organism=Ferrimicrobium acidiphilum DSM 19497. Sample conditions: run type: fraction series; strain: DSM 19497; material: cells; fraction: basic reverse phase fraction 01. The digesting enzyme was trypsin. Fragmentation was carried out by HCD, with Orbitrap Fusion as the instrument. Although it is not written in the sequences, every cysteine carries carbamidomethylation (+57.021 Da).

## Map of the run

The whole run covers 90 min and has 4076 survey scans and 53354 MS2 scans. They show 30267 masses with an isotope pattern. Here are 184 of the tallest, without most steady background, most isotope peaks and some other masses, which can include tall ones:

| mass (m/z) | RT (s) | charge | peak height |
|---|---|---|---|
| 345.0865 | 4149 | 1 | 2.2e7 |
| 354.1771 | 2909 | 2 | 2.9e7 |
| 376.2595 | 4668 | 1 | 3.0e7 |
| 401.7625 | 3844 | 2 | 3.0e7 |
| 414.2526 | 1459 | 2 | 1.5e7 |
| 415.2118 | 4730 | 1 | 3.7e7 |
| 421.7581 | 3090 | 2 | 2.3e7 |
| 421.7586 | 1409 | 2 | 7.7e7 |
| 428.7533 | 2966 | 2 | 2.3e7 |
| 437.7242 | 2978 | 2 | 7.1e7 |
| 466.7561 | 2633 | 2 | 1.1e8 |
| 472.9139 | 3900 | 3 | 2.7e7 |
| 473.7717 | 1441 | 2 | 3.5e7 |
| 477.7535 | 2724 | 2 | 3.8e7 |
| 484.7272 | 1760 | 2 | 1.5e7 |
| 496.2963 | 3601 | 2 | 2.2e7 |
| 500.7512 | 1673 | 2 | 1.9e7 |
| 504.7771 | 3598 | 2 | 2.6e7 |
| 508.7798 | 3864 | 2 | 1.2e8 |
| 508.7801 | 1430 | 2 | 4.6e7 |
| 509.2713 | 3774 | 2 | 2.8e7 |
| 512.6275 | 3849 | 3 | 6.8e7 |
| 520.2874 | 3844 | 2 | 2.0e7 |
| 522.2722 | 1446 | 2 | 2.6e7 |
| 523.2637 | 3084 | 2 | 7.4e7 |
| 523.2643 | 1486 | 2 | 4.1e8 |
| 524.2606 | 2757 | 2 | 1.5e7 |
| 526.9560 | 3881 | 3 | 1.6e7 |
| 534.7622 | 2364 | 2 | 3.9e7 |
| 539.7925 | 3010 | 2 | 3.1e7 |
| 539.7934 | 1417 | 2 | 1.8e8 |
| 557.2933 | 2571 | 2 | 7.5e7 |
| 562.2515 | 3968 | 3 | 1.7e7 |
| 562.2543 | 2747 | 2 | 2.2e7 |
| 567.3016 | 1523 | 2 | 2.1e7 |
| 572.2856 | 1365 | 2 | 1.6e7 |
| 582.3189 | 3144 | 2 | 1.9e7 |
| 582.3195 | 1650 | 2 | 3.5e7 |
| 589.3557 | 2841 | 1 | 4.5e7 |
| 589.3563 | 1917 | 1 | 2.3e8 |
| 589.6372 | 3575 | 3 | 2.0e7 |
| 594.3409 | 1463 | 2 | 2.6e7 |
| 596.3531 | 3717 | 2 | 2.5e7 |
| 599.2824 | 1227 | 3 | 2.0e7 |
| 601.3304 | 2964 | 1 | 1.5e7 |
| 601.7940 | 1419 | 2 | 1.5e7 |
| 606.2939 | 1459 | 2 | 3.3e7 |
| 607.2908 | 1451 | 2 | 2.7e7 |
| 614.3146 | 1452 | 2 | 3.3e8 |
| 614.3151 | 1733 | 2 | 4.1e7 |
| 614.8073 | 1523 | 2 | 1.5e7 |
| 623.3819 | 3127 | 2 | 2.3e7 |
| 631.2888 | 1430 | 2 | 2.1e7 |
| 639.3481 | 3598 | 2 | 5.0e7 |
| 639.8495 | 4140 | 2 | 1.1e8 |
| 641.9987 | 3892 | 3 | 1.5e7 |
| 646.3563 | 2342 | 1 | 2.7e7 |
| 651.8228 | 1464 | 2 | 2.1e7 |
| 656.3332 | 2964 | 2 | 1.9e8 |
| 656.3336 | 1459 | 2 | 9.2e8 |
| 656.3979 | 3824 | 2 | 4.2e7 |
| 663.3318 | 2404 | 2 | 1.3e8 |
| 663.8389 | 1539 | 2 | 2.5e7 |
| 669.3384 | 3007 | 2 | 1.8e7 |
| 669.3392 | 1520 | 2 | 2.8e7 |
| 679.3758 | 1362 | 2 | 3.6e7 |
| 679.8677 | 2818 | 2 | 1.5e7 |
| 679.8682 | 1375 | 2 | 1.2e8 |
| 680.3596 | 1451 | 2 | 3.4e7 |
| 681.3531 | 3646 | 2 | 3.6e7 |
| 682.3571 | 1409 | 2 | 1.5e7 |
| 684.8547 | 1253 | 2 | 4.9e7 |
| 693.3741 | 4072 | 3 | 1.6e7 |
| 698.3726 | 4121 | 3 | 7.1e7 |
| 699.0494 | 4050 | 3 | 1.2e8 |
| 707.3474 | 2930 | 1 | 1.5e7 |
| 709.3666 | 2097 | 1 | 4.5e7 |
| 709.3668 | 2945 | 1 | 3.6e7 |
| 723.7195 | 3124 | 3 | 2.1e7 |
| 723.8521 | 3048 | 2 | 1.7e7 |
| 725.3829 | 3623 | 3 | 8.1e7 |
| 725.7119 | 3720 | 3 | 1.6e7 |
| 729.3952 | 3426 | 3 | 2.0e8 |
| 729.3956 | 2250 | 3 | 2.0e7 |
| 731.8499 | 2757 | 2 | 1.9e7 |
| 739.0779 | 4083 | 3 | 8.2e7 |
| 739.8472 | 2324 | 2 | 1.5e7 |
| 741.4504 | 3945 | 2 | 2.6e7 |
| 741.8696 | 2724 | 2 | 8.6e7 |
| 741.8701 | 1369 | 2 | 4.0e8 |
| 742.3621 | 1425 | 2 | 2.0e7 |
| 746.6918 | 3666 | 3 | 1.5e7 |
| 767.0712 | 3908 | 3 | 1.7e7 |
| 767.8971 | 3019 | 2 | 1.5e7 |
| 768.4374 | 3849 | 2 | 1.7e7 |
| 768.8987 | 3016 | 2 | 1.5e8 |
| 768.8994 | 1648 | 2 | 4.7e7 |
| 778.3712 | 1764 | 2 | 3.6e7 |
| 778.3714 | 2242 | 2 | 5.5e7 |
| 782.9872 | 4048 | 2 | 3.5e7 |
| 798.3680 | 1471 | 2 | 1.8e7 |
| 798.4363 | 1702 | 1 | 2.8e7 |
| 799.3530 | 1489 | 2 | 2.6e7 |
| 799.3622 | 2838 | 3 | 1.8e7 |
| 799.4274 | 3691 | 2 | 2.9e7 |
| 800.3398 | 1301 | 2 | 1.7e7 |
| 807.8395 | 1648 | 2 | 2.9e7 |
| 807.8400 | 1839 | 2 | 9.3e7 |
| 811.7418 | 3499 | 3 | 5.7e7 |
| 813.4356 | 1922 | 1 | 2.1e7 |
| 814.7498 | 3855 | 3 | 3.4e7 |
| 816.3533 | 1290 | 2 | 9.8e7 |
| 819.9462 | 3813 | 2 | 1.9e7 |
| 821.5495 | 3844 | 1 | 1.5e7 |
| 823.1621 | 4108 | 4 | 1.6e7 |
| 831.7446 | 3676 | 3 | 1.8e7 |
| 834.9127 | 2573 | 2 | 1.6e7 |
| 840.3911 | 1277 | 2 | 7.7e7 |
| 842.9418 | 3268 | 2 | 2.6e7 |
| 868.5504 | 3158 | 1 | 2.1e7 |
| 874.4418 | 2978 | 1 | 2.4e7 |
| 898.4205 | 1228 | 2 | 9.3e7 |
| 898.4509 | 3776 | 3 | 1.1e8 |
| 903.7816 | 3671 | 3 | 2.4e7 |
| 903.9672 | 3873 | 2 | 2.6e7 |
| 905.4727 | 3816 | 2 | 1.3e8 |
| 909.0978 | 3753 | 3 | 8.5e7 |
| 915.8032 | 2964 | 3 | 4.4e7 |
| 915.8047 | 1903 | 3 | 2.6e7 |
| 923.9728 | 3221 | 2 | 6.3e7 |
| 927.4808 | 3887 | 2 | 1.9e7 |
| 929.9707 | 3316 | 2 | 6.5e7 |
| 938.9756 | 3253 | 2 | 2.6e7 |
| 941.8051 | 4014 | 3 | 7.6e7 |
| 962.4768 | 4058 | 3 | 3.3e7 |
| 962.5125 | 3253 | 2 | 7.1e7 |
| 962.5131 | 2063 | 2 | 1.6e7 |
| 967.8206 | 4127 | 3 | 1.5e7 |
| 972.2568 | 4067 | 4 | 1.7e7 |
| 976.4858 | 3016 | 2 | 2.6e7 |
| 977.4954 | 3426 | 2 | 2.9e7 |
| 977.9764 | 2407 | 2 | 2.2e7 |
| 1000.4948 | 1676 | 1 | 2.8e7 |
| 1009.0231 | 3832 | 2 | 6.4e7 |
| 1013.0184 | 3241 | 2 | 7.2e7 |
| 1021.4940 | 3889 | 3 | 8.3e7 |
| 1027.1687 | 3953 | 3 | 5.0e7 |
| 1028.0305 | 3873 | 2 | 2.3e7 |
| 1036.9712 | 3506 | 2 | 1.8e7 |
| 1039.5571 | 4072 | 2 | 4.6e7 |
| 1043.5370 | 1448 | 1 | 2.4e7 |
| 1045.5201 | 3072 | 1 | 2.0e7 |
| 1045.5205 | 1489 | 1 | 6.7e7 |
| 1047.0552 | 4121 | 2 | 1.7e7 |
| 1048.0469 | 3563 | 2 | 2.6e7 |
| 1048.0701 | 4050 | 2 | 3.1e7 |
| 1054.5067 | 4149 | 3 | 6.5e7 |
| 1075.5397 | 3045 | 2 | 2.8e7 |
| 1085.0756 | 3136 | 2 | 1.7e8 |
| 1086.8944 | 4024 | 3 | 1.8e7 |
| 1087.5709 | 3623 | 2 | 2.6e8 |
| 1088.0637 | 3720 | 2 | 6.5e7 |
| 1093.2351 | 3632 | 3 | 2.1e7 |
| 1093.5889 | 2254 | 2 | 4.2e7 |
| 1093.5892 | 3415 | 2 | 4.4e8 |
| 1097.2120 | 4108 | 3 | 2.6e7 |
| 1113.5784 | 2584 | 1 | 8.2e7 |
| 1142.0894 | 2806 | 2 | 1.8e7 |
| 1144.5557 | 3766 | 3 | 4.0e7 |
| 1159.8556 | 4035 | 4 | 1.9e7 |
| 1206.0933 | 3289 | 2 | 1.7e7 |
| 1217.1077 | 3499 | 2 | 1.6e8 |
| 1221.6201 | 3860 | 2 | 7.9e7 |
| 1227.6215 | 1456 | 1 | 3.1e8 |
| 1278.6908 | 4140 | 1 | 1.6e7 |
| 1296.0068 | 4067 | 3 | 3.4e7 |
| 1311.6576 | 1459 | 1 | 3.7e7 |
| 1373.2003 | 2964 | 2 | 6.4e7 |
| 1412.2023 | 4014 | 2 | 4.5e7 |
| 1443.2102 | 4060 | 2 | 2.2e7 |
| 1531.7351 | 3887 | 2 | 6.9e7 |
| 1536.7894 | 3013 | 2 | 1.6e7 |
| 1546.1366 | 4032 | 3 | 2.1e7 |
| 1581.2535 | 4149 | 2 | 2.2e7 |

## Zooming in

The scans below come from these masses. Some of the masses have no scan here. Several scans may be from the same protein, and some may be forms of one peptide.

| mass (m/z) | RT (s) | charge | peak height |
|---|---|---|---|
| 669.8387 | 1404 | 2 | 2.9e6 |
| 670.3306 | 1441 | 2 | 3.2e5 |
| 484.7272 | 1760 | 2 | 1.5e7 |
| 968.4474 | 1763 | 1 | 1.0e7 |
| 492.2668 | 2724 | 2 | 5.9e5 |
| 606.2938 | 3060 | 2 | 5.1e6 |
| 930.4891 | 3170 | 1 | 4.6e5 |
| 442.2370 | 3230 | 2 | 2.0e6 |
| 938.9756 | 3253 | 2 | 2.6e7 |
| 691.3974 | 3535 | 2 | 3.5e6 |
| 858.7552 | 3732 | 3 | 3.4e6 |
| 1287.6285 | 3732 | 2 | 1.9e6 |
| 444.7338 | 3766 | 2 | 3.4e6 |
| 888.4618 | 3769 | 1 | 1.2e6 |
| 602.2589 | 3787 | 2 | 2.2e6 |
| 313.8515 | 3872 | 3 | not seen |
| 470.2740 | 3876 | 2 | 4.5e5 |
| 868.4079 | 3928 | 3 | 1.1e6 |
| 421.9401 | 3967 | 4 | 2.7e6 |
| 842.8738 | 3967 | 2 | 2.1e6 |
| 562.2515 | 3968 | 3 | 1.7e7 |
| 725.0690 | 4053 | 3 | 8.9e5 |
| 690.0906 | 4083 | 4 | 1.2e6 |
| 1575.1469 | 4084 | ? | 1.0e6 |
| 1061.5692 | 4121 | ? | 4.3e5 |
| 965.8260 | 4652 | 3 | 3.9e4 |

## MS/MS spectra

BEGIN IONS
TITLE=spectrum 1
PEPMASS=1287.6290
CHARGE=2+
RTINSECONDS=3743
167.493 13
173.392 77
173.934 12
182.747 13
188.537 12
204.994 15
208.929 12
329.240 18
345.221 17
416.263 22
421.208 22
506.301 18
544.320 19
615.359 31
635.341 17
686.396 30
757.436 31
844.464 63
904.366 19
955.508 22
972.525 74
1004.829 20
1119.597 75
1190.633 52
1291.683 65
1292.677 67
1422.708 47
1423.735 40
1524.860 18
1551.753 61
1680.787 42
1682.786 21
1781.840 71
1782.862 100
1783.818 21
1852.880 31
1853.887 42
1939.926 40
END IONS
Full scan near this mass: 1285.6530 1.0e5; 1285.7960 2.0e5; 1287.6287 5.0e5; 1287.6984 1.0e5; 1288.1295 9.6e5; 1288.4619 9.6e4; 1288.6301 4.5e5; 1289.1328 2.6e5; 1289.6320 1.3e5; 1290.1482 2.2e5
Matched peaks: {"y3 +GIR": 345.22, "y4 +A": 416.26, "y5 +Q": 544.32, "y6 +A": 615.36, "y7 +A": 686.40, "y8 +A": 757.44, "y9 +S": 844.46, "y10 +Q": 972.53, "y11 +F": 1119.60, "y12 +A": 1190.63, "y13 +T": 1291.68, "y14 +M": 1422.71, "y15 +E": 1551.75, "y16 +E": 1680.79, "y17 +T": 1781.84, "y18 +A": 1852.88, "y19 +S": 1939.93, "b4": 421.21, "b6 +IT": 635.34, "y10-NH3": 955.51, "y13 isotope": 1292.68, "y18 isotope": 1853.89}
Top candidate: YISGITSATEEMTAFQSAAAQAGIR
Posterior probability: 99%
Could also be: n/a
Protein: Oligopeptide-binding protein AppA (appA1, A0A0D8FR19)

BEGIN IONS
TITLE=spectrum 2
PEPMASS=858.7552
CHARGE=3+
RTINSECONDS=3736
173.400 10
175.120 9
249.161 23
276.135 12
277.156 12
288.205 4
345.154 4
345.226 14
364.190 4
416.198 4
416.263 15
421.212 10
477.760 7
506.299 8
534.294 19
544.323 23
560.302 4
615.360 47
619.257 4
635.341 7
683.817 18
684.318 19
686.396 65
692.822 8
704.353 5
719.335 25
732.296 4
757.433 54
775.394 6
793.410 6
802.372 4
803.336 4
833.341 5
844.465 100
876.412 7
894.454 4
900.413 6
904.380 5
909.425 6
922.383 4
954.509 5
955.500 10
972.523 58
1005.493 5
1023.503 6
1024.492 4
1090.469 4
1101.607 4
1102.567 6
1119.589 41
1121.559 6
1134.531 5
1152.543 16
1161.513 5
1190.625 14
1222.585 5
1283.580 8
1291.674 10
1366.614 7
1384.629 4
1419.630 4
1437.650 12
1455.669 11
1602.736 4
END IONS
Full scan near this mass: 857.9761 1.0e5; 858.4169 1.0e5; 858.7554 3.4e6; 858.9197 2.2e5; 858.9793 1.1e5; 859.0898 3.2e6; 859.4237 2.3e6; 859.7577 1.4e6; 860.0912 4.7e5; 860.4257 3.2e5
Same neutral mass as scan 1, at another charge and at about the same time. Recurring here: that scan's y6, y7, y8, y9, y10, y11, y12 and y13.
Matched peaks: {"y1 +R": 175.12, "y2 +I": 288.21, "y3 +G": 345.23, "y4 +A": 416.26, "y5 +Q": 544.32, "y6 +A": 615.36, "y7 +A": 686.40, "y8 +A": 757.43, "y9 +S": 844.47, "y10 +Q": 972.52, "y11 +F": 1119.59, "y11²⁺": 560.30, "y12 +A": 1190.63, "y13 +T": 1291.67, "b2 +YI": 277.16, "b3 +S": 364.19, "b4 +G": 421.21, "b5 +I": 534.29, "b6 +T": 635.34, "b8 +SA": 793.41, "b9 +T": 894.45, "b10 +E": 1023.50, "b11 +E": 1152.54, "b12 +M": 1283.58, "b13 +T": 1384.63, "b14 +A": 1455.67, "b15 +F": 1602.74, "y10-H2O": 954.51, "y10-NH3": 955.50, "y10-H2O²⁺": 477.76, "y11-NH3": 1102.57, "b7-H2O": 704.35, "b8-H2O": 775.39, "b10-H2O": 1005.49, "b11-H2O": 1134.53, "b13-H2O": 1366.61, "b14-H2O": 1437.65, "a2": 249.16, "a5": 506.30, "int FQ": 276.14}
Top candidate: YISGITSATEEMTAFQSAAAQAGIR
Posterior probability: 99%
Could also be: n/a
Protein: Oligopeptide-binding protein AppA (appA1, A0A0D8FR19)

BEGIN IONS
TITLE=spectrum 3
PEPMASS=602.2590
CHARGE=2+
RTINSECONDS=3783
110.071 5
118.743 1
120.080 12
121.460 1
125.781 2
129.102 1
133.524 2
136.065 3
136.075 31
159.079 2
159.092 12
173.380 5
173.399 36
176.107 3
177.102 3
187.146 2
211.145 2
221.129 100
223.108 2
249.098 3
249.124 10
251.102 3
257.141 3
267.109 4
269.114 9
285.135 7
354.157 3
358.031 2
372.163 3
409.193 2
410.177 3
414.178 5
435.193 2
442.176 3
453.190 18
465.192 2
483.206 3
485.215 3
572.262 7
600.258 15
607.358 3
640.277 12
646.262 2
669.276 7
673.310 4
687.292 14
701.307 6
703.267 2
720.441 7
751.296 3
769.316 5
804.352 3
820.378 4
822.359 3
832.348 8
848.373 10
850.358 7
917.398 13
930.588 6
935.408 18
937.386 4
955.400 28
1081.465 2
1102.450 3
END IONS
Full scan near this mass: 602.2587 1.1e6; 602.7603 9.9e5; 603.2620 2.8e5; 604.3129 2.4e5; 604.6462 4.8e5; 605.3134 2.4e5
Matched peaks: {"y2 +YS": 269.11, "y5 +HFS": 640.28, "y6 +E": 769.32, "y7 +W": 955.40, "y8 +F": 1102.45, "b2 +TF": 249.12, "b5 +WEH": 701.31, "b6 +F": 848.37, "b7 +S": 935.41, "y2-H2O": 251.10, "y6-H2O": 751.30, "y7-H2O": 937.39, "b7-H2O": 917.40, "a2": 221.13, "a5": 673.31, "a6": 820.38, "int EH-H2O": 249.10, "int HF-CO": 257.14, "int EH": 267.11, "int HF": 285.14, "int EHF": 414.18, "int WEH": 453.19, "int FWEH": 600.26, "Imm-H": 110.07, "Imm-F": 120.08, "Imm-Y": 136.08, "Imm-W": 159.09}
Top candidate: TFWEHFSYS
Posterior probability: 99%
Could also be: n/a
Protein: Cytochrome c oxidase subunit 1 (ctaD2, A0A0D8FS82)

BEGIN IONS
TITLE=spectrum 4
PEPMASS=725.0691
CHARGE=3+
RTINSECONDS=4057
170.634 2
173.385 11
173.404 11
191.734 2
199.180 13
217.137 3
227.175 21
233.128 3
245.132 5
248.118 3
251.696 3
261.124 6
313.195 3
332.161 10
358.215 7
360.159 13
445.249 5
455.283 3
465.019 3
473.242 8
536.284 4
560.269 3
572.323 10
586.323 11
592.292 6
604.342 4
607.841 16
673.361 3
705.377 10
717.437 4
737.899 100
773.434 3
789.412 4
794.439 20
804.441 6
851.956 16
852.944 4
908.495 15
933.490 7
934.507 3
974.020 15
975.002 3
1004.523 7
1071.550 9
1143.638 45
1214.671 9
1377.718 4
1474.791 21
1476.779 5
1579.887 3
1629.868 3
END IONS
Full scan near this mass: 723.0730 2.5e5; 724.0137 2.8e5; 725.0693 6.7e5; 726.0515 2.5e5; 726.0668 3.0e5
Matched peaks: {"y5": 604.34, "y10": 1143.64, "y10²⁺": 572.32, "y11²⁺ +A": 607.84, "y13 +PY": 1474.79, "y13²⁺": 737.90, "y14²⁺ +I": 794.44, "y15²⁺ +D": 851.96, "y16²⁺ +L": 908.50, "y17²⁺ +M": 974.02, "b2 +IL": 227.18, "b3 +M": 358.22, "b5 +LD": 586.32, "a2": 199.18, "int LM-CO": 217.14, "int PY-CO": 233.13, "int LM": 245.13, "int PY": 261.12, "int PYA": 332.16, "int MLD": 360.16, "int LMLD": 473.24}
Top candidate: ILMLDIPYAPSELIEATKR
Posterior probability: 99%
Could also be: n/a
Protein: Branched-chain-amino-acid aminotransferase (ilvE2, A0A0D8FYL4)

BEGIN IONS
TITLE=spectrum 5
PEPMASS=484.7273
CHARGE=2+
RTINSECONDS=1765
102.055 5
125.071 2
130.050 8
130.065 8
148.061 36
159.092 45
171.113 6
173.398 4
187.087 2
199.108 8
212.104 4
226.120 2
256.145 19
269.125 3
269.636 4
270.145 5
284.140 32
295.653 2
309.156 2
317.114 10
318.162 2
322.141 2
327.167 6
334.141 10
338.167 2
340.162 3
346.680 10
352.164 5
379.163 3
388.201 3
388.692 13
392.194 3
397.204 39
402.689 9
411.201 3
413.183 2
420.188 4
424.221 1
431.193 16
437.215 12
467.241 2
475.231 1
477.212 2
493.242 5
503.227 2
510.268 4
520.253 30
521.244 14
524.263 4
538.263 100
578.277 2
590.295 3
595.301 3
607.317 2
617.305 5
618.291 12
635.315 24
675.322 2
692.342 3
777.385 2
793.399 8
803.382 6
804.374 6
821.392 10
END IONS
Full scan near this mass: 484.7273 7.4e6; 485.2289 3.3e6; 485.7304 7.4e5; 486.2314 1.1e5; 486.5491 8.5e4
Matched peaks: {"y1 +E": 148.06, "y2 +W": 334.14, "y3 +P": 431.19, "b2 +TP": 199.11, "b3 +A": 270.15, "b4 +G": 327.17, "b5 +P": 424.22, "b6 +N": 538.26, "b7 +P": 635.32, "b8 +W": 821.39, "y1-H2O": 130.05, "y3-H2O": 413.18, "b4-H2O": 309.16, "b6-H2O": 520.25, "b7-H2O": 617.31, "b7-NH3": 618.29, "b8-H2O": 803.38, "b8-NH3": 804.37, "a2": 171.11, "a6": 510.27, "a7": 607.32, "a8": 793.40, "int PN": 212.10, "int PAG": 226.12, "int PW-CO": 256.15, "int GPN": 269.13, "int PW": 284.14, "int AGPN": 340.16, "int PAGPN": 437.22, "Imm-E": 102.06, "Imm-W": 159.09}
Top candidate: TPAGPNPWE
Posterior probability: 98%
Could also be: n/a
Protein: Cytochrome c oxidase subunit 1 (ctaD2, A0A0D8FS82)

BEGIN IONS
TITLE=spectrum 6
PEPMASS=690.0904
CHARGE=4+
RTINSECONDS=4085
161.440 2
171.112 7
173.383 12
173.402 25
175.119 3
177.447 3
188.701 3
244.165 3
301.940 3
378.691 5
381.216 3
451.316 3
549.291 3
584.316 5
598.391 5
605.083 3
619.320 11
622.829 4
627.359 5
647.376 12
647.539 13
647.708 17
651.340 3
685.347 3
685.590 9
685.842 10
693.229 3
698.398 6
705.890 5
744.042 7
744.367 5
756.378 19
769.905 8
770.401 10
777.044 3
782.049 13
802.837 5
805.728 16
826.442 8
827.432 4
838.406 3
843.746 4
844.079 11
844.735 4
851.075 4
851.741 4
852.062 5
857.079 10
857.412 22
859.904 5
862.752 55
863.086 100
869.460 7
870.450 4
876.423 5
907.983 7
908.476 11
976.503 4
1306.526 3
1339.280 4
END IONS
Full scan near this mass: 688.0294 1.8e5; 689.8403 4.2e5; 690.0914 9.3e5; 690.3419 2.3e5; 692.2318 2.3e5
Matched peaks: {"y1 +R": 175.12, "y7": 619.32, "y8 +H": 756.38, "y8²⁺": 378.69, "y9 +L": 869.46, "y12²⁺ +ANL": 584.32, "y15²⁺ +EEL": 769.91, "y16²⁺ +I": 826.44, "y17²⁺ +Y": 907.98, "y18²⁺ +H": 976.50, "y18³⁺": 651.34, "y21³⁺ +DNY": 782.05, "y22³⁺ +A": 805.73, "y23³⁺ +N": 843.75, "y24³⁺ +G": 862.75, "b2 +GL": 171.11, "prec-H2O⁴⁺": 685.35, "prec-NH3⁴⁺": 685.59, "prec-NH3⁴⁺ isotope": 685.84, "y15²⁺ isotope": 770.40, "y23³⁺ isotope": 844.08, "y24³⁺ isotope": 863.09}
Top candidate: GLGNADNYHYIEELANLLHGATGASR isolated at M+1
Posterior probability: 98%
Could also be: n/a
Protein: Electron transfer flavoprotein subunit alpha (etfA, A0A0D8FSW0)

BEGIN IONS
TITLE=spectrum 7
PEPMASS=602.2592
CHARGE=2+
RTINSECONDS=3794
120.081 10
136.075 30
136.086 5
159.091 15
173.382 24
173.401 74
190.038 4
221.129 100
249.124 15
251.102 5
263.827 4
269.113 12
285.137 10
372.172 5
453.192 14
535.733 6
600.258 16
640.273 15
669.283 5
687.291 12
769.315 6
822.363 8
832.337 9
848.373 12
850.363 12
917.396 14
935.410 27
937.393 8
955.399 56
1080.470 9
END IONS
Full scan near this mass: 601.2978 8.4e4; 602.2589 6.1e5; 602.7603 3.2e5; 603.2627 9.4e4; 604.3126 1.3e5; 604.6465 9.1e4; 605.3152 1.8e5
Same precursor as scan 3 and at about the same time. Recurring here: that scan's b2, b6, b7, y2, y5, y6 and y7.
Matched peaks: {"y2 +YS": 269.11, "y5 +HFS": 640.27, "y6 +E": 769.32, "y7 +W": 955.40, "b2 +TF": 249.12, "b6": 848.37, "b7 +S": 935.41, "y2-H2O": 251.10, "y7-H2O": 937.39, "b7-H2O": 917.40, "a2": 221.13, "int HF": 285.14, "int WEH": 453.19, "int FWEH": 600.26, "Imm-F": 120.08, "Imm-Y": 136.08, "Imm-W": 159.09}
Top candidate: TFWEHFSYS
Posterior probability: 99%
Could also be: n/a
Protein: Cytochrome c oxidase subunit 1 (ctaD2, A0A0D8FS82)

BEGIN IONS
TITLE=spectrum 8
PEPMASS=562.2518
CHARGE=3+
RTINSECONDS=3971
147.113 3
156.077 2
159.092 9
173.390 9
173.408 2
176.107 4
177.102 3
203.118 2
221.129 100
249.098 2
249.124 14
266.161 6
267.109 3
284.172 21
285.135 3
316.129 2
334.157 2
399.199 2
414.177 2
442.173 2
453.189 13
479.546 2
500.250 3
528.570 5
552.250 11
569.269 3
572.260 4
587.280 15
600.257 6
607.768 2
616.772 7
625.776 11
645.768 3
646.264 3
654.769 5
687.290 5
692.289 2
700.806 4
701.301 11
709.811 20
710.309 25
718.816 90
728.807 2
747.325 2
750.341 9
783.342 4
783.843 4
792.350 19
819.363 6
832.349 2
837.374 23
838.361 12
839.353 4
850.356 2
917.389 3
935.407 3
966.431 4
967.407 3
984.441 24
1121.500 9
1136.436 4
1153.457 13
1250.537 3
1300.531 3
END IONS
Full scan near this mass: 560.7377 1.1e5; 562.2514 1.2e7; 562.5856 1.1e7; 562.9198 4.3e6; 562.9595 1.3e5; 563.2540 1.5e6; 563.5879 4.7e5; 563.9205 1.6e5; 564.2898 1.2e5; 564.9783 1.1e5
Compared with scan 7, the neutral mass is about 481.23 Da heavier. Recurring here: that scan's b2 and b7. Shifted by that mass: scan 7's y2 to 750.34 (y6 here), y5 to 1121.50 (y9 here), y6 to 1250.54 (y10 here).
Matched peaks: {"y1 +K": 147.11, "y2 +H": 284.17, "y3 +D": 399.20, "y4 +T": 500.25, "y5 +S": 587.28, "y6 +Y": 750.34, "y7 +S": 837.37, "y8 +F": 984.44, "y9 +H": 1121.50, "y10 +E": 1250.54, "y10²⁺": 625.78, "y11²⁺ +W": 718.82, "y11³⁺": 479.55, "y12²⁺ +F": 792.35, "y12³⁺": 528.57, "b2 +TF": 249.12, "b5 +WEH": 701.30, "b7 +FS": 935.41, "y2-H2O": 266.16, "y5-H2O": 569.27, "y5-H2O²⁺": 285.14, "y7-H2O": 819.36, "y8-H2O": 966.43, "y9-H2O²⁺": 552.25, "y10-H2O²⁺": 616.77, "y11-H2O²⁺": 709.81, "y11-NH3²⁺": 710.31, "y12-H2O²⁺": 783.34, "y12-NH3²⁺": 783.84, "b7-H2O": 917.39, "b11-H2O²⁺": 692.29, "a2": 221.13, "int EH-H2O": 249.10, "int EH": 267.11, "int WE": 316.13, "int FW": 334.16, "int EHF": 414.18, "int WEH": 453.19, "int FWEH": 600.26, "Imm-W": 159.09}
Top candidate: TFWEHFSYSTDHK
Posterior probability: 99%
Could also be: n/a
Protein: Cytochrome c oxidase subunit 1 (ctaD2, A0A0D8FS82)

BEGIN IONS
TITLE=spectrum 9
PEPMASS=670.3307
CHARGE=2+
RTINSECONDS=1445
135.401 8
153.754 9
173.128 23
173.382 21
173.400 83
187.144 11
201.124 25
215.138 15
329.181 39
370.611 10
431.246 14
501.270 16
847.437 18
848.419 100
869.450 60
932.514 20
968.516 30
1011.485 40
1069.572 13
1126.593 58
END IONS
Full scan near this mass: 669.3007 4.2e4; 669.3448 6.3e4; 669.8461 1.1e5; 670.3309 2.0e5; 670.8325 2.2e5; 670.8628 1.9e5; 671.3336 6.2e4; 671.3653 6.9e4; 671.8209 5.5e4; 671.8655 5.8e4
Matched peaks: {"y5": 501.27, "y8 +PYS": 848.42, "y9 +Y": 1011.49, "b2 +TV": 201.12, "b3 +Q": 329.18, "a2": 173.13}
Top candidate: TVQYPYSPAN(+0.98)AK
Posterior probability: 75%
Could also be: n/a
Protein: Oligopeptide-binding protein AppA (appA1, A0A0D8FR19), if the peptide is right

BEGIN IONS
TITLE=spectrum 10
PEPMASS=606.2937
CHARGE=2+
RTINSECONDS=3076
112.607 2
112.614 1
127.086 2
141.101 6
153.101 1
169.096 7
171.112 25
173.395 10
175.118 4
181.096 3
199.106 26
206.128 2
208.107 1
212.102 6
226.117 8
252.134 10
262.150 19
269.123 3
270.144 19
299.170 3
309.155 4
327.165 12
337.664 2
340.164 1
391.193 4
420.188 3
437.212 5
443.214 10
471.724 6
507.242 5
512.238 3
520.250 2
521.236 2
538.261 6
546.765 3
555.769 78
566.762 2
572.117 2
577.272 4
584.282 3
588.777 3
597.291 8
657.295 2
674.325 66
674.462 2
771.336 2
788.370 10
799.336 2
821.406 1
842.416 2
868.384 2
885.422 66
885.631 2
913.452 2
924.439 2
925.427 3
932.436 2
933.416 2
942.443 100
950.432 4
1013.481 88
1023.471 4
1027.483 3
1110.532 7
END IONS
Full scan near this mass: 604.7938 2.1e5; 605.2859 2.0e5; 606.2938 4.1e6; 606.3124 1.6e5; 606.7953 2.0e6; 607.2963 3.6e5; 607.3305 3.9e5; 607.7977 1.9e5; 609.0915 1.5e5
Against scan 5, the neutral mass is about 243.13 Da heavier. Recurring here: that scan's b2, b3, b4 and b6. Moved by the same mass: scan 5's y1 to 391.19 (y3 here), y2 to 577.27 (y4 here), y3 to 674.33 (y5 here).
Matched peaks: {"y1 +R": 175.12, "y2 +S": 262.15, "y3 +E": 391.19, "y4 +W": 577.27, "y5 +P": 674.33, "y5²⁺": 337.66, "y6 +N": 788.37, "y7 +P": 885.42, "y7²⁺": 443.21, "y8 +G": 942.44, "y8²⁺": 471.72, "y9 +A": 1013.48, "y9²⁺": 507.24, "y10 +P": 1110.53, "y10²⁺": 555.77, "b2 +TP": 199.11, "b3 +A": 270.14, "b4 +G": 327.17, "b6 +PN": 538.26, "b9 +PWE": 950.43, "y5-NH3": 657.30, "y6-NH3": 771.34, "y7-NH3": 868.38, "y8-H2O": 924.44, "y8-NH3": 925.43, "y10-H2O²⁺": 546.77, "b2-H2O": 181.10, "b3-H2O": 252.13, "b4-H2O": 309.16, "b6-H2O": 520.25, "b6-NH3": 521.24, "b9-H2O": 932.44, "b9-NH3": 933.42, "a2": 171.11, "a4": 299.17, "prec-H2O²⁺": 597.29, "int PA-CO": 141.10, "int PA": 169.10, "int PN": 212.10, "int PAG": 226.12, "int GPN": 269.12, "int AGPN": 340.16, "int PAGPN": 437.21}
Top candidate: TPAGPNPWESR
Posterior probability: 99%
Could also be: n/a
Protein: Cytochrome c oxidase subunit 1 (ctaD2, A0A0D8FS82)

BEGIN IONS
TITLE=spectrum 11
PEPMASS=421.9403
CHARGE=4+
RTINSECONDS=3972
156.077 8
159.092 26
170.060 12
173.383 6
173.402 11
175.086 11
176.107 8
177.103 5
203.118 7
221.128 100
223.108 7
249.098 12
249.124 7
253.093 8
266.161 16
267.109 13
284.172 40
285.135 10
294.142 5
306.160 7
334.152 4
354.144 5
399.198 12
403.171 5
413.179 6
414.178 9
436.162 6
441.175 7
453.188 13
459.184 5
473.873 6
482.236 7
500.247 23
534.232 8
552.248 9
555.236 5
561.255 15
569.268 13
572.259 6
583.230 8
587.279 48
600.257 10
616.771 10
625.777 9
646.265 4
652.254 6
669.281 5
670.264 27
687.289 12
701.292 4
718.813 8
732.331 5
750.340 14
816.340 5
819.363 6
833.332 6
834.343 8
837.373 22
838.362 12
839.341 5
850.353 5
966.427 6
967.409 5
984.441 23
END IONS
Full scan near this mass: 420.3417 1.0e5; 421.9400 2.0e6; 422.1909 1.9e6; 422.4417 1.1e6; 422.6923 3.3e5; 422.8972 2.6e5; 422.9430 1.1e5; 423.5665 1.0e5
Same neutral mass as scan 8, at another charge and at about the same time. The peaks in common include that scan's y3, y4, y5, y6, y7, y8, y10²⁺ and y11²⁺.
Matched peaks: {"y2 +HK": 284.17, "y3 +D": 399.20, "y4 +T": 500.25, "y5 +S": 587.28, "y5²⁺": 294.14, "y6 +Y": 750.34, "y7 +S": 837.37, "y8 +F": 984.44, "y9²⁺ +H": 561.26, "y10²⁺ +E": 625.78, "y11²⁺ +W": 718.81, "b2 +TF": 249.12, "y2-H2O": 266.16, "y4-H2O": 482.24, "y5-H2O": 569.27, "y5-H2O²⁺": 285.14, "y6-H2O": 732.33, "y7-H2O": 819.36, "y8-H2O": 966.43, "y8-NH3": 967.41, "y9-H2O²⁺": 552.25, "y10-H2O²⁺": 616.77, "a2": 221.13, "int EH-H2O": 249.10, "int DH": 253.09, "int EH": 267.11, "int FW-CO": 306.16, "int FW": 334.15, "int TDH": 354.14, "int EHF": 414.18, "int STDH": 441.18, "int WEH": 453.19, "int FWEH": 600.26, "Imm-W": 159.09}
Top candidate: TFWEHFSYSTDHK
Posterior probability: 99%
Could also be: n/a
Protein: Cytochrome c oxidase subunit 1 (ctaD2, A0A0D8FS82)

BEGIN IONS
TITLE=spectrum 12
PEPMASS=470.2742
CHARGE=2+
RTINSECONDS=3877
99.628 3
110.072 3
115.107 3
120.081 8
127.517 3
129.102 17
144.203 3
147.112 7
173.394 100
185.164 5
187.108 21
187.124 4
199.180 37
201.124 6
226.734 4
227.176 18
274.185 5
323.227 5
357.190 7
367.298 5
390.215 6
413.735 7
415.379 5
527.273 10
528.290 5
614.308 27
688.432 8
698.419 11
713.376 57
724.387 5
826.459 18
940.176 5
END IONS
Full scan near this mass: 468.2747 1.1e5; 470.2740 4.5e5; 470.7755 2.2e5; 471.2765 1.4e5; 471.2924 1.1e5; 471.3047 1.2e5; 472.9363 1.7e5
Matched peaks: {"y1 +K": 147.11, "y3 +GW": 390.22, "y4 +H": 527.27, "y5 +S": 614.31, "y6 +V": 713.38, "y6²⁺": 357.19, "y7 +L": 826.46, "y7²⁺": 413.74, "b2 +LL": 227.18, "y1-H2O": 129.10, "a2": 199.18, "int VS": 187.11, "Imm-H": 110.07}
Top candidate: LLVSHGWK
Posterior probability: 99%
Could also be: n/a
Protein: Oligopeptide-binding protein AppA (appA1, A0A0D8FR19)

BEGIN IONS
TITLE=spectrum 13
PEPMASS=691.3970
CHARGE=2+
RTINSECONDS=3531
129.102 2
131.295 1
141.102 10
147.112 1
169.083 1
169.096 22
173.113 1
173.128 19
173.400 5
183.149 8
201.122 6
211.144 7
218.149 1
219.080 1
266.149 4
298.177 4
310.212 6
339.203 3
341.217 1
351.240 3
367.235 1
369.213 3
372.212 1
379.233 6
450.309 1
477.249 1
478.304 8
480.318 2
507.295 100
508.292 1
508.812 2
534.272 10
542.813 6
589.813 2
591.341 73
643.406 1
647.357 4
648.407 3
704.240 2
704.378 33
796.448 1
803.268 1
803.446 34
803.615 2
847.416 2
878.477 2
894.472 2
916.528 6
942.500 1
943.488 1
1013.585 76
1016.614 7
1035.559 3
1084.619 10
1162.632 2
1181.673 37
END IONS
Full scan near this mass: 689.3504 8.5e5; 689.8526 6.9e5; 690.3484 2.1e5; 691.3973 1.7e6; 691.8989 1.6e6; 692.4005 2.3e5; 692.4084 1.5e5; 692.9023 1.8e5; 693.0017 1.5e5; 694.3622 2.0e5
Matched peaks: {"y1 +K": 147.11, "y2 +A": 218.15, "y5 +GMA": 477.25, "y6 +G": 534.27, "y7 +I": 647.36, "y8 +G": 704.38, "y9 +V": 803.45, "y10 +I": 916.53, "y11 +P": 1013.59, "y11²⁺": 507.30, "y12 +A": 1084.62, "y12²⁺": 542.81, "y13 +P": 1181.67, "y13²⁺": 591.34, "b2 +SI": 201.12, "b3 +P": 298.18, "b4 +A": 369.21, "y1-H2O": 129.10, "a2": 173.13, "a4": 341.22, "int PA-CO": 141.10, "int PA": 169.10, "int IP-CO": 183.15, "int IP": 211.14, "int PAP": 266.15, "int PIV": 310.21, "int PIVG": 367.24, "int IPAP": 379.23, "int PAPIV": 478.30, "int PIVGI": 480.32}
Top candidate: SIPAPIVGIGGMAAK
Posterior probability: 99%
Could also be: n/a
Protein: Peptidase A4 family protein (FEAC_14640, A0A0D8FUN8)

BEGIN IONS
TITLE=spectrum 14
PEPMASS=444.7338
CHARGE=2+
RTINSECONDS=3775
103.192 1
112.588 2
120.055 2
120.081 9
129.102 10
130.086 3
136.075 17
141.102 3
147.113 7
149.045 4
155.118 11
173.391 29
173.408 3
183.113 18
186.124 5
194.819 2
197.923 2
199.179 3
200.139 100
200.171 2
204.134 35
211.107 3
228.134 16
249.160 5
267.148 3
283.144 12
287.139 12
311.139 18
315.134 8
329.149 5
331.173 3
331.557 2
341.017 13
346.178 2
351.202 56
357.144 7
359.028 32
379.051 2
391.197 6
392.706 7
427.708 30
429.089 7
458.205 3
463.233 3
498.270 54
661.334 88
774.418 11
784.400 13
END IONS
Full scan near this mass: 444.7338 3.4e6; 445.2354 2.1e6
Matched peaks: {"y1 +K": 147.11, "y2 +G": 204.13, "y3 +F": 351.20, "y4 +F": 498.27, "y5 +Y": 661.33, "y5²⁺": 331.17, "y6 +L": 774.42, "b2 +NL": 228.13, "b3 +Y": 391.20, "y1-H2O": 129.10, "y1-NH3": 130.09, "y2-H2O": 186.12, "b2-NH3": 211.11, "a2": 200.14, "int YF-CO": 283.14, "int YF": 311.14, "int YFF": 458.21, "Imm-F": 120.08, "Imm-Y": 136.08}
Top candidate: NLYFFGK
Posterior probability: 99%
Could also be: n/a
Protein: Oligopeptide-binding protein AppA (appA1, A0A0D8FR19)

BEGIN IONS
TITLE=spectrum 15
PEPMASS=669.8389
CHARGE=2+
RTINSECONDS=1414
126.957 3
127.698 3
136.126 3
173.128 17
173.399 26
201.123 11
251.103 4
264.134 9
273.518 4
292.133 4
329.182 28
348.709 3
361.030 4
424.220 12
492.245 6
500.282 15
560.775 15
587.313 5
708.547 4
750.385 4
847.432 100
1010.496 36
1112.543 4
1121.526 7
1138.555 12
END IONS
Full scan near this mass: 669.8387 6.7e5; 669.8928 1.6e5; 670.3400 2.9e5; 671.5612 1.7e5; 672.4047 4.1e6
Matched peaks: {"y5": 500.28, "y6 +S": 587.31, "y7 +Y": 750.39, "y8 +P": 847.43, "y8²⁺": 424.22, "y9 +Y": 1010.50, "y10 +Q": 1138.56, "b2 +TV": 201.12, "b3 +Q": 329.18, "b4 +Y": 492.25, "b10": 1121.53, "y10-H2O²⁺": 560.78, "a2": 173.13, "int YS": 251.10}
Top candidate: TVQYPYSPANAK
Posterior probability: 99%
Could also be: n/a
Protein: Oligopeptide-binding protein AppA (appA1, A0A0D8FR19)

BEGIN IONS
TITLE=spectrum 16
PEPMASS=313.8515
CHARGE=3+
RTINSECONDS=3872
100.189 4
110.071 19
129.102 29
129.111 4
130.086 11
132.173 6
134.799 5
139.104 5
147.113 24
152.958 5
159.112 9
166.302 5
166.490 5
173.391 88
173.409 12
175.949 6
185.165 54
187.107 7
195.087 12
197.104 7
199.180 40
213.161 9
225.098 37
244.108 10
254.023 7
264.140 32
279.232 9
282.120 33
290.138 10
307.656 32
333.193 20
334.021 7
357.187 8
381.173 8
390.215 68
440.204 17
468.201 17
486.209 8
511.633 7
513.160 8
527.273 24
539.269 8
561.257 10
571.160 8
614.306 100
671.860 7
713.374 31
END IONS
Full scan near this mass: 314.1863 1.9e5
The same neutral mass as scan 12, in a different charge state and at about the same time. The peaks in common include scan 12's y1, y3, y4, y5, y6 and y6²⁺.
Matched peaks: {"y1 +K": 147.11, "y2 +W": 333.19, "y3 +G": 390.22, "y4 +H": 527.27, "y4²⁺": 264.14, "y5 +S": 614.31, "y5²⁺": 307.66, "y6 +V": 713.37, "y6²⁺": 357.19, "y1-H2O": 129.10, "y1-NH3": 130.09, "a2": 199.18, "int VS-CO": 159.11, "int LV-CO": 185.17, "int VS": 187.11, "int HG": 195.09, "int SH-CO": 197.10, "int LV": 213.16, "int SH": 225.10, "int GW": 244.11, "int SHG": 282.12, "int SHGW": 468.20, "Imm-H": 110.07}
Top candidate: LLVSHGWK
Posterior probability: 99%
Could also be: n/a
Protein: Oligopeptide-binding protein AppA (appA1, A0A0D8FR19)

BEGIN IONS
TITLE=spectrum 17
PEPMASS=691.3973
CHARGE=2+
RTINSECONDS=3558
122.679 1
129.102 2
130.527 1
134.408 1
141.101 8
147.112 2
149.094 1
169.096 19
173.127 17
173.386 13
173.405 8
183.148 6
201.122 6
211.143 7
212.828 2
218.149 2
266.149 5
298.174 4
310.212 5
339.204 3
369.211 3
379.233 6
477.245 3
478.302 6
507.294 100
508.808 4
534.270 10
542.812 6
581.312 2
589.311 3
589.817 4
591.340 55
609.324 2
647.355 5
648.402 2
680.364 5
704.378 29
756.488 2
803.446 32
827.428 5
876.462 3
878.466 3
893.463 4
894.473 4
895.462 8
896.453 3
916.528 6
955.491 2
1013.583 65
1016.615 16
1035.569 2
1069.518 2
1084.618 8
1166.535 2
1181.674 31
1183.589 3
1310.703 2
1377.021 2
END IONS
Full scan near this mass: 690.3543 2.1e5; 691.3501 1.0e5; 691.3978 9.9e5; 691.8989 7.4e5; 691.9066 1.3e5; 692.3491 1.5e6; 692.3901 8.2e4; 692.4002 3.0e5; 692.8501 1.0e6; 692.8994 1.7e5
Same precursor as scan 13 and at about the same time. Shared peaks include scan 13's y9, y10, y11, y11²⁺, y12, y12²⁺, y13 and y13²⁺.
Matched peaks: {"y1 +K": 147.11, "y2 +A": 218.15, "y5 +GMA": 477.25, "y6 +G": 534.27, "y7 +I": 647.36, "y8 +G": 704.38, "y9 +V": 803.45, "y10 +I": 916.53, "y11 +P": 1013.58, "y11²⁺": 507.29, "y12 +A": 1084.62, "y12²⁺": 542.81, "y13 +P": 1181.67, "y13²⁺": 591.34, "b2 +SI": 201.12, "b3 +P": 298.17, "b4 +A": 369.21, "y1-H2O": 129.10, "a2": 173.13, "int PA-CO": 141.10, "int PA": 169.10, "int IP-CO": 183.15, "int IP": 211.14, "int PAP": 266.15, "int PIV": 310.21, "int IPAP": 379.23, "int PAPIV": 478.30}
Top candidate: SIPAPIVGIGGMAAK
Posterior probability: 99%
Could also be: n/a
Protein: Peptidase A4 family protein (FEAC_14640, A0A0D8FUN8)
Probable co-eluting peptide: SLNNQFASFIDK, charge 2, m/z 692.35; its peaks: y5 609.32, y6 680.36, y7 827.43, y8 955.49

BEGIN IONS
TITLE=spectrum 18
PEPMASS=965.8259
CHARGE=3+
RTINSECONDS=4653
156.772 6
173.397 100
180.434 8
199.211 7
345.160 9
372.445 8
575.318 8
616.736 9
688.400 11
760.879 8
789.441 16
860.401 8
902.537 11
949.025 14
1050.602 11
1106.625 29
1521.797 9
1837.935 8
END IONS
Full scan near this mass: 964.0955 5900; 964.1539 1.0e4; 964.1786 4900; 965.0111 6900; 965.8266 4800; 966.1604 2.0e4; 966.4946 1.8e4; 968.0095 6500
Matched peaks: {"y5": 575.32, "y6 +L": 688.40, "y7 +T": 789.44, "y8 +L": 902.54, "y10 +GF": 1106.63, "b3 +SAW": 345.16, "b8": 860.40}
Top candidate: SAWMIAAELASMLGDELGFLTLADITR
Posterior probability: 90%
Could also be: n/a
Protein: NADH-quinone oxidoreductase (nqo3, A0A0D8FYQ4)

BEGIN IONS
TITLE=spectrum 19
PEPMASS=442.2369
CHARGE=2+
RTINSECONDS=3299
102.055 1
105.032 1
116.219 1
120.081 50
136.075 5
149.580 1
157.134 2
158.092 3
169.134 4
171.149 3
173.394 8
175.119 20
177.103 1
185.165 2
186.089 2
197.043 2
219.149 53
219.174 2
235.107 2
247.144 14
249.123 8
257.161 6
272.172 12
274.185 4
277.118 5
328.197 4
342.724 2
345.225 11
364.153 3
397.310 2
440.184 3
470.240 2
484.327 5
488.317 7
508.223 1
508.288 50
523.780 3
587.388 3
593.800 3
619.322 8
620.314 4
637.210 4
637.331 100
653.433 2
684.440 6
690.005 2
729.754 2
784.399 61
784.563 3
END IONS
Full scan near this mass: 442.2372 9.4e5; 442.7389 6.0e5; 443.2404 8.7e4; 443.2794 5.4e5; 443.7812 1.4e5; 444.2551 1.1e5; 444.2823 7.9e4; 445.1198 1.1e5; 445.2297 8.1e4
Matched peaks: {"y1 +R": 175.12, "y2 +V": 274.19, "y3 +A": 345.23, "y4 +Y": 508.29, "y5 +E": 637.33, "y6 +F": 784.40, "b2 +VF": 247.14, "y1-NH3": 158.09, "y2-NH3": 257.16, "y3-NH3": 328.20, "y5-H2O": 619.32, "a2": 219.15, "int YA": 235.11, "int FE-CO": 249.12, "int FE": 277.12, "int EYA": 364.15, "int FEY": 440.18, "Imm-E": 102.06, "Imm-F": 120.08, "Imm-Y": 136.08}
Top candidate: VFEYAVR
Posterior probability: 99%
Could also be: n/a
Protein: Cytochrome c oxidase subunit 1 (ctaD2, A0A0D8FS82)

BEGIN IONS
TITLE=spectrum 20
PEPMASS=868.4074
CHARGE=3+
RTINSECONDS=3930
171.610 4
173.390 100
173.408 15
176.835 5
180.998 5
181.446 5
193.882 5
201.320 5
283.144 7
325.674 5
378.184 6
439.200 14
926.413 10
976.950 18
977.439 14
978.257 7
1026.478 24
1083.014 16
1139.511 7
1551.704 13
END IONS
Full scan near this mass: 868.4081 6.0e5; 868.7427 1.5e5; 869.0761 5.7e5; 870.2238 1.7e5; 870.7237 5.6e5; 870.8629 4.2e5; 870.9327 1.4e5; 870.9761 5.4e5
Matched peaks: {"y12": 1551.70, "y15²⁺ +GNE": 926.41, "y16²⁺ +T": 976.95, "y17²⁺ +V": 1026.48, "y18²⁺ +I": 1083.01, "b3 +YFQ": 439.20, "a2": 283.14}
Top candidate: YFQIVTGNEPSYDHWLEYVKD
Posterior probability: 90%
Could also be: n/a
Protein: Branched-chain-amino-acid aminotransferase (ilvE2, A0A0D8FYL4)

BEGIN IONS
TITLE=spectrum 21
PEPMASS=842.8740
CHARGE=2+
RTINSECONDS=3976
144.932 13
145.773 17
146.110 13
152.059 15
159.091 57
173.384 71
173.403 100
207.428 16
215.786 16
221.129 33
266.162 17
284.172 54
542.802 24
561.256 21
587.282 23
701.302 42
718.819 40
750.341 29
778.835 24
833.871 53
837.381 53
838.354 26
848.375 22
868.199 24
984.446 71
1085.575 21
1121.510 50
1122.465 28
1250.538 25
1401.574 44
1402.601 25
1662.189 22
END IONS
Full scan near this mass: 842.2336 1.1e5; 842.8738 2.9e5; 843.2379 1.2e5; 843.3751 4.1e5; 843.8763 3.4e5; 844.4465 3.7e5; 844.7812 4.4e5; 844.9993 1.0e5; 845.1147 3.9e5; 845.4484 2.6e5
The same neutral mass as scan 8, at another charge and at about the same time. Shared peaks include that scan's y2, y5, y6, y7, y8, y9, y10 and y11²⁺.
Matched peaks: {"y2 +HK": 284.17, "y5 +STD": 587.28, "y6 +Y": 750.34, "y7 +S": 837.38, "y8 +F": 984.45, "y9 +H": 1121.51, "y9²⁺": 561.26, "y10 +E": 1250.54, "y11²⁺ +W": 718.82, "b5": 701.30, "b6 +F": 848.38, "b11": 1401.57, "y2-H2O": 266.16, "a2": 221.13, "prec-H2O²⁺": 833.87, "Imm-W": 159.09}
Top candidate: TFWEHFSYSTDHK
Posterior probability: 99%
Could also be: n/a
Protein: Cytochrome c oxidase subunit 1 (ctaD2, A0A0D8FS82)

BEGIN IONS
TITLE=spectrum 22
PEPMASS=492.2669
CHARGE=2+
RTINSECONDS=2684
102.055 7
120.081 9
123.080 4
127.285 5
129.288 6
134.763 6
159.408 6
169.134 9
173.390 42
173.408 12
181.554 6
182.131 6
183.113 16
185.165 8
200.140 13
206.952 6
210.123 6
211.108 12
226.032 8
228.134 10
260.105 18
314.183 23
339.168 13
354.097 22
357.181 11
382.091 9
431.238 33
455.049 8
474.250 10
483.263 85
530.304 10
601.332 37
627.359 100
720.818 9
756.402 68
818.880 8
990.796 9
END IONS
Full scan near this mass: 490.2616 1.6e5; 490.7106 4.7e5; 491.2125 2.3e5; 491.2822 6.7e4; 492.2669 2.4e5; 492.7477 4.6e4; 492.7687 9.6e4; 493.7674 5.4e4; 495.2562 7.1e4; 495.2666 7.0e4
Matched peaks: {"y4": 431.24, "y5 +V": 530.30, "y6 +P": 627.36, "y6²⁺": 314.18, "y7 +E": 756.40, "b2 +QV": 228.13, "b3 +E": 357.18, "b2-H2O": 210.12, "b2-NH3": 211.11, "b3-H2O": 339.17, "a2": 200.14, "prec-H2O²⁺": 483.26, "Imm-E": 102.06}
Top candidate: QVEPVGQAR
Posterior probability: 99%
Could also be: n/a
Protein: NADH-quinone oxidoreductase (nqo3, A0A0D8FYQ4)

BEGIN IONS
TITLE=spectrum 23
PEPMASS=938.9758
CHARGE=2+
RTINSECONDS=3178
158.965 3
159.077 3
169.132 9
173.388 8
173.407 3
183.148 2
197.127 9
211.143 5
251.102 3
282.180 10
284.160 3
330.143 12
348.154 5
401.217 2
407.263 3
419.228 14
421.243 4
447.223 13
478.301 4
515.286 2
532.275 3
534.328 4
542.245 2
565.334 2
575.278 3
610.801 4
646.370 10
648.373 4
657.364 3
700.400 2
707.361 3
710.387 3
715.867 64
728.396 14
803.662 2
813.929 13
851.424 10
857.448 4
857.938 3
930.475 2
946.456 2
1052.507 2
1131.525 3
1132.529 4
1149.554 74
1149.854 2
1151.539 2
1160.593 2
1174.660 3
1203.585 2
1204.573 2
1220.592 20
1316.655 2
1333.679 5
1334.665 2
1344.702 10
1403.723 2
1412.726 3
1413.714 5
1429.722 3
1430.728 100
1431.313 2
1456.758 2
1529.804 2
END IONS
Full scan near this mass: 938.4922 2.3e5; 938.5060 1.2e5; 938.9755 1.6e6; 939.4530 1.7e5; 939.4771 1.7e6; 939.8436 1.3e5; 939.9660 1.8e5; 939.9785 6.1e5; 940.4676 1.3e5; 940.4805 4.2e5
Matched peaks: nothing assigned
Top candidate: unknown

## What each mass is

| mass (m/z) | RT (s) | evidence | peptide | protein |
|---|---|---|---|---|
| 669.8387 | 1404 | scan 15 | TVQYPYSPANAK | appA1 |
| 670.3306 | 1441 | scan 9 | TVQYPYSPAN(+0.98)AK (uncertain) | appA1, if the peptide is right |
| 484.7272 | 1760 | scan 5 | TPAGPNPWE | ctaD2 |
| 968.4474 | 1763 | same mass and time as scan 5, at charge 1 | TPAGPNPWE | ctaD2 |
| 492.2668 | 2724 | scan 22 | QVEPVGQAR | nqo3 |
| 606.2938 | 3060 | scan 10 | TPAGPNPWESR | ctaD2 |
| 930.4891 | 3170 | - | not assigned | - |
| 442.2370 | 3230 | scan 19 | VFEYAVR | ctaD2 |
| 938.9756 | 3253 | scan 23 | not assigned | - |
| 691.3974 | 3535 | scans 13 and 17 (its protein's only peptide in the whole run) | SIPAPIVGIGGMAAK | Peptidase A4 family protein (A0A0D8FUN8) (rests on one peptide) |
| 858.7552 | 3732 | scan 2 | YISGITSATEEMTAFQSAAAQAGIR | appA1 |
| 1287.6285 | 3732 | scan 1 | YISGITSATEEMTAFQSAAAQAGIR | appA1 |
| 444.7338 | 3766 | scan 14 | NLYFFGK | appA1 |
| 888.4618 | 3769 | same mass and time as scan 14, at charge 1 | NLYFFGK | appA1 |
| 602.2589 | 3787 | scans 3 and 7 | TFWEHFSYS | ctaD2 |
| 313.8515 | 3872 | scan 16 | LLVSHGWK | appA1 |
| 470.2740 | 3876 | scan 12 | LLVSHGWK | appA1 |
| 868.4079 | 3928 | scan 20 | YFQIVTGNEPSYDHWLEYVKD | ilvE2 |
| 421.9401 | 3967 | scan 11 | TFWEHFSYSTDHK | ctaD2 |
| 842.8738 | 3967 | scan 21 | TFWEHFSYSTDHK | ctaD2 |
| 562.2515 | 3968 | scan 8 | TFWEHFSYSTDHK | ctaD2 |
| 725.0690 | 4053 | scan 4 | ILMLDIPYAPSELIEATKR | ilvE2 |
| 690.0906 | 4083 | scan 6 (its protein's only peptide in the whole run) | GLGNADNYHYIEELANLLHGATGASR isolated at M+1 | etfA (rests on one peptide) |
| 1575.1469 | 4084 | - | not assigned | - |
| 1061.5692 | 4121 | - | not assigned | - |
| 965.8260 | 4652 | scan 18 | SAWMIAAELASMLGDELGFLTLADITR | nqo3 |

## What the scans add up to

- Scans 1, 2, 12, 14, 15 and 16: 4 peptides of Oligopeptide-binding protein AppA (appA1, A0A0D8FR19). These scans cover residues 83-89, 401-412, 414-421 and 455-479 of its 615 residues. Scan 9 may belong here too.
- Scans 3, 5, 7, 8, 10, 11, 19 and 21: 5 peptides of Cytochrome c oxidase subunit 1 (ctaD2, A0A0D8FS82). These scans cover residues 111-123, 544-550 and 585-595 of its 649 residues.
- Scans 4 and 20: 2 peptides of Branched-chain-amino-acid aminotransferase (ilvE2, A0A0D8FYL4). These scans cover residues 67-85 and 288-308 of its 308 residues.
- Scans 18 and 22: 2 peptides of NADH-quinone oxidoreductase (nqo3, A0A0D8FYQ4). These scans cover residues 600-635 of its 838 residues.